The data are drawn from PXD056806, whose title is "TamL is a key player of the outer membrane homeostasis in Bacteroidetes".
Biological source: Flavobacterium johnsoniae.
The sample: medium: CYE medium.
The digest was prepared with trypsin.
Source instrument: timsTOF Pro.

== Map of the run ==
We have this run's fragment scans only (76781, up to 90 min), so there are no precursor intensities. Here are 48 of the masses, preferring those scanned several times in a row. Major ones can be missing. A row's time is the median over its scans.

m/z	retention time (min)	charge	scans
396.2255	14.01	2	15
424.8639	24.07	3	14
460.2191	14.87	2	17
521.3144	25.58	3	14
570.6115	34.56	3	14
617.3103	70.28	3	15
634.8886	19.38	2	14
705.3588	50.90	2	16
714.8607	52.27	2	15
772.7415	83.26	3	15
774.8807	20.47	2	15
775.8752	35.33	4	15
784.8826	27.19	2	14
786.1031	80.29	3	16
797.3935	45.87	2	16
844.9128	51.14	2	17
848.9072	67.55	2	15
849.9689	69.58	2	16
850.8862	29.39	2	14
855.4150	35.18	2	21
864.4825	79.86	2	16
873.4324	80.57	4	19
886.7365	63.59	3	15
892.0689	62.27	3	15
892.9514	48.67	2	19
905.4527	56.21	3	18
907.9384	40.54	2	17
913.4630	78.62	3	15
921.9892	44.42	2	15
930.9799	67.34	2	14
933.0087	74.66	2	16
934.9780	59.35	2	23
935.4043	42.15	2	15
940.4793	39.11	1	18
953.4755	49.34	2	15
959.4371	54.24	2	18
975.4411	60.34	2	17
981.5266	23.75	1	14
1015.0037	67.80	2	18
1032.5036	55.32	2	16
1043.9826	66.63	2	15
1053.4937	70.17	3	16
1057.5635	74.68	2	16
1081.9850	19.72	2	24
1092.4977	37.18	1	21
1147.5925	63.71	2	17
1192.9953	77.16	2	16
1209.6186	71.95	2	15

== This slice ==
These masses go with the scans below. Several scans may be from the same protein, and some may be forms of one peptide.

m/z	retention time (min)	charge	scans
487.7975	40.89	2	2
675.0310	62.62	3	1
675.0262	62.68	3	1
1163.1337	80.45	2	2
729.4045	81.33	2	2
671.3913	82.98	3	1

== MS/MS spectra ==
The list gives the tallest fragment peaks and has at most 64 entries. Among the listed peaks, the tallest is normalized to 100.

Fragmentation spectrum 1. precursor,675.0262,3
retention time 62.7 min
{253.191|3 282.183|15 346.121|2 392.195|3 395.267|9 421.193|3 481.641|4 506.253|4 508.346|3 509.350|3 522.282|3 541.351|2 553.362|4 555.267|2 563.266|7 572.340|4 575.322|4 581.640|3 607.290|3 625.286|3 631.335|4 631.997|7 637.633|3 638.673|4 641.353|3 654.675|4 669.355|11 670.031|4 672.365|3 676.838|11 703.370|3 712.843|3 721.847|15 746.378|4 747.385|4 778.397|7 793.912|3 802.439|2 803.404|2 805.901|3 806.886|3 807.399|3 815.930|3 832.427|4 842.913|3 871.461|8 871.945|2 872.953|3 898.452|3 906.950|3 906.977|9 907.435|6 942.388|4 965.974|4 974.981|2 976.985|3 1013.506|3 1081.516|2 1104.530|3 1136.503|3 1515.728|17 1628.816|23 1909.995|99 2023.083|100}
Explained peaks:
| m/z | ion |
|---|---|
| 2023.083 | prec+ |
| 1909.995 | y16+ |
| 1628.816 | y13+ |
| 1515.728 | y12+ |
| 282.183 | b3+ |
| 669.355 | prec-NH3+++ |
| 676.838 | y11++ |
| 395.267 | b4+ |
| 906.977 | y15++ |
| 871.461 | y14++ |
| 563.266 | y9++ |
| 506.253 | y8++ |
| 746.378 | y6+ |
| 575.322 | b10++ |
| 805.901 | y13-H2O++ |
| 508.346 | b5+ |
| 898.452 | y15-NH3++ |
Suggested sequence: IPAIIYNLNHQNTQIDR
Probability correct: 99%

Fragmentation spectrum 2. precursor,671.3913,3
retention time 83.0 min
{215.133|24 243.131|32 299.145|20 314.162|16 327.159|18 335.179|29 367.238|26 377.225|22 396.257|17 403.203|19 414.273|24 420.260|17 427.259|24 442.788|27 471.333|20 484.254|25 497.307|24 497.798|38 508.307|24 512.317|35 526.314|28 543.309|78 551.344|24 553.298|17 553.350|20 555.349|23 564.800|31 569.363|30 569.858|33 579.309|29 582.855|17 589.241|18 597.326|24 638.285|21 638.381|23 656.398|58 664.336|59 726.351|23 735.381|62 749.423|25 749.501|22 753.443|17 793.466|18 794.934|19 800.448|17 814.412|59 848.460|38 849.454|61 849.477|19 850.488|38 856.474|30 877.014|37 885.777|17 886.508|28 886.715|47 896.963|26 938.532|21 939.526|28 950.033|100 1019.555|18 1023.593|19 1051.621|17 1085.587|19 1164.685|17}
Explained peaks:
| m/z | ion |
|---|---|
| 950.033 | y18++ |
| 735.381 | y7+ |
| 664.336 | y6+ |
| 656.398 | b6+ |
| 497.798 | b9++ |
| 848.460 | y8+ |
| 877.014 | y17-NH3++ |
| 243.131 | b2+ |
| 564.800 | y11-H2O++ |
| 335.179 | y3+ |
| 526.314 | b10++ |
| 414.273 | internal ALKT |
| 427.259 | b4+ |
| 555.349 | b5+ |
| 638.381 | b6-H2O+ |
| 377.225 | b7++ |
| 793.466 | y15++ |
| 1051.621 | b10+ |
| 582.855 | b11++ |
| 753.443 | b7+ |
| 1164.685 | b11+ |
Suggested sequence: IEALKTPLQGIIASLEGMK
Probability correct: 99%

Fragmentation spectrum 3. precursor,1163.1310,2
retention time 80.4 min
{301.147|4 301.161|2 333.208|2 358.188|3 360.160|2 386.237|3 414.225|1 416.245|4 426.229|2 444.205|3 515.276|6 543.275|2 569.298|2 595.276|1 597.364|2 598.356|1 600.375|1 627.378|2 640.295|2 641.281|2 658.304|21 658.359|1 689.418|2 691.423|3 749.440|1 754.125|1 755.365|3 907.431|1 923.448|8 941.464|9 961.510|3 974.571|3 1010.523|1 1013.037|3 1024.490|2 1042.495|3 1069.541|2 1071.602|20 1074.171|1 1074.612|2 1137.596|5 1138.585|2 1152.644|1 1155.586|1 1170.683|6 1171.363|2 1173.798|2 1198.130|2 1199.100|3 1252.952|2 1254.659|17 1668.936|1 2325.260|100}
Explained peaks:
| m/z | ion |
|---|---|
| 2325.260 | prec+ |
| 658.304 | b6+ |
| 1071.602 | y11+ |
| 1254.659 | b12+ |
| 941.464 | b9+ |
| 923.448 | b9-H2O+ |
| 1170.683 | y12+ |
| 1137.596 | b11-H2O+ |
| 301.147 | b3+ |
| 755.365 | b7+ |
| 1042.495 | b10+ |
| 974.571 | y10+ |
| 386.237 | y4-H2O+ |
| 640.295 | b6-H2O+ |
| 641.281 | b6-NH3+ |
| 543.275 | b5+ |
| 689.418 | y7+ |
| 333.208 | y3+ |
| 1024.490 | b10-H2O+ |
| 1155.586 | b11+ |
| 1152.644 | y12-H2O+ |
Suggested sequence: SVNLEDPSVTLVPADVLATAVSK
Probability correct: 99%

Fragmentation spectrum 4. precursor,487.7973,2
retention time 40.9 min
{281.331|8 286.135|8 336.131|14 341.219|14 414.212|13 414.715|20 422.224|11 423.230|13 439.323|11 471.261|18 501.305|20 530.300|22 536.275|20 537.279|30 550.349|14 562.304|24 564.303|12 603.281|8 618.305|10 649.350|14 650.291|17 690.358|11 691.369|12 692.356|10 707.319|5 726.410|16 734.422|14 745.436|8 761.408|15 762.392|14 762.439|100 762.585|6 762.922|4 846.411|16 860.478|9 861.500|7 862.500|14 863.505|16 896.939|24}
Explained peaks:
| m/z | ion |
|---|---|
| 762.439 | y7+ |
| 536.275 | y5+ |
| 341.219 | internal LLN |
| 649.350 | y6+ |
| 422.224 | y4+ |
| 439.323 | b4+ |
| 861.500 | y8+ |
Suggested sequence: LVLLNSTSK
Probability correct: 99%

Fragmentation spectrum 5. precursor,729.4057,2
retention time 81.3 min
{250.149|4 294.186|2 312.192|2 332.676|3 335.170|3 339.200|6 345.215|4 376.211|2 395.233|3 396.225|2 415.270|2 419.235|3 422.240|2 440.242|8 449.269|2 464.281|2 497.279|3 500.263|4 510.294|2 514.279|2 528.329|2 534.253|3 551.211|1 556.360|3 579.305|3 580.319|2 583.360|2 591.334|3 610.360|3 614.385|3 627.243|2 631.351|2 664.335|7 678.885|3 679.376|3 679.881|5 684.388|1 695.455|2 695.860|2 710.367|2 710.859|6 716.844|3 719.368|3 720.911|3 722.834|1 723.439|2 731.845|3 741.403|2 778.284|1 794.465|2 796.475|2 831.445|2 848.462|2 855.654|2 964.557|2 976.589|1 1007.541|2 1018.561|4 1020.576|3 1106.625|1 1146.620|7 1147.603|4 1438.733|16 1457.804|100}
Compared with scan 2, the neutral mass is about 554.36 Da lighter. The peaks in common include scan 2's y3+, y6+ and y8+. Shifted by that mass: scan 2's b10+ to 497.279 (b5+ here).
Explained peaks:
| m/z | ion |
|---|---|
| 1457.804 | prec+ |
| 440.242 | b4+ |
| 1146.620 | y11+ |
| 664.335 | y6+ |
| 1018.561 | y10+ |
| 610.360 | b6+ |
| 678.885 | y13++ |
| 497.279 | b5+ |
| 335.170 | y3+ |
| 312.192 | b3+ |
| 848.462 | y8+ |
| 794.465 | b8+ |
| 723.439 | b7+ |
| 294.186 | b3-H2O+ |
| 422.240 | b4-H2O+ |
| 976.589 | b10-H2O+ |
| 1106.625 | b11-NH3+ |
Suggested sequence: TPLQGIIASLEGMK
Probability correct: 99%

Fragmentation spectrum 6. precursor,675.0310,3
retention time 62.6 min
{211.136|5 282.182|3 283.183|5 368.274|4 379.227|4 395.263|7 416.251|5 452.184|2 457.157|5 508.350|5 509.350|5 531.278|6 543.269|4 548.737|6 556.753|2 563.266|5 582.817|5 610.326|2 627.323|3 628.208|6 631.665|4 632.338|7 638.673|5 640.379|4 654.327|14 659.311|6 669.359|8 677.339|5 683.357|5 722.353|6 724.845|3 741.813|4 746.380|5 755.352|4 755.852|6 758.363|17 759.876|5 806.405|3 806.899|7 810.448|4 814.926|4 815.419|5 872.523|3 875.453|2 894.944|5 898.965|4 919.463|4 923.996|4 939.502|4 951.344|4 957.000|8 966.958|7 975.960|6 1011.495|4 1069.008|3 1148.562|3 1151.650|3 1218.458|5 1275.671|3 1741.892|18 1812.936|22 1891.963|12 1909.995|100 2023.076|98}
The same precursor as scan 1 and at about the same time. Recurring here: that scan's b3+, b4+, b5+, y6+, y9++ and y16+.
Explained peaks:
| m/z | ion |
|---|---|
| 1909.995 | y16+ |
| 2023.076 | prec+ |
| 1812.936 | y15+ |
| 1741.892 | y14+ |
| 758.363 | y12++ |
| 1891.963 | y16-H2O+ |
| 669.359 | prec-NH3+++ |
| 395.263 | b4+ |
| 632.338 | y5+ |
| 563.266 | y9++ |
| 746.380 | y6+ |
| 508.350 | b5+ |
| 1011.495 | y8+ |
| 806.405 | y13-NH3++ |
| 282.182 | b3+ |
Suggested sequence: IPAIIYNLNHQNTQIDR
Probability correct: 99%

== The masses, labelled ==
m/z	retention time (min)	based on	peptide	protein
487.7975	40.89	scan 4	LVLLNSTSK	Peptidase family S33 (A5FM35)
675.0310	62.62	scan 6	IPAIIYNLNHQNTQIDR	Phosphoglycerol transferase MdoB (A0A1M6Y1X4)
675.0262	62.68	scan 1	IPAIIYNLNHQNTQIDR	Phosphoglycerol transferase MdoB (A0A1M6Y1X4)
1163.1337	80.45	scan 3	SVNLEDPSVTLVPADVLATAVSK	dnaN
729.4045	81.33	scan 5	TPLQGIIASLEGMK	Peptidase family S33 (A5FM35)
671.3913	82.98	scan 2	IEALKTPLQGIIASLEGMK	Peptidase family S33 (A5FM35)

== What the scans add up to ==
- Scans 2, 4 and 5: 3 peptides of Peptidase family S33 (Fjoh_0693, A5FM35). These scans cover residues 113-121 and 171-189 of its 258 residues.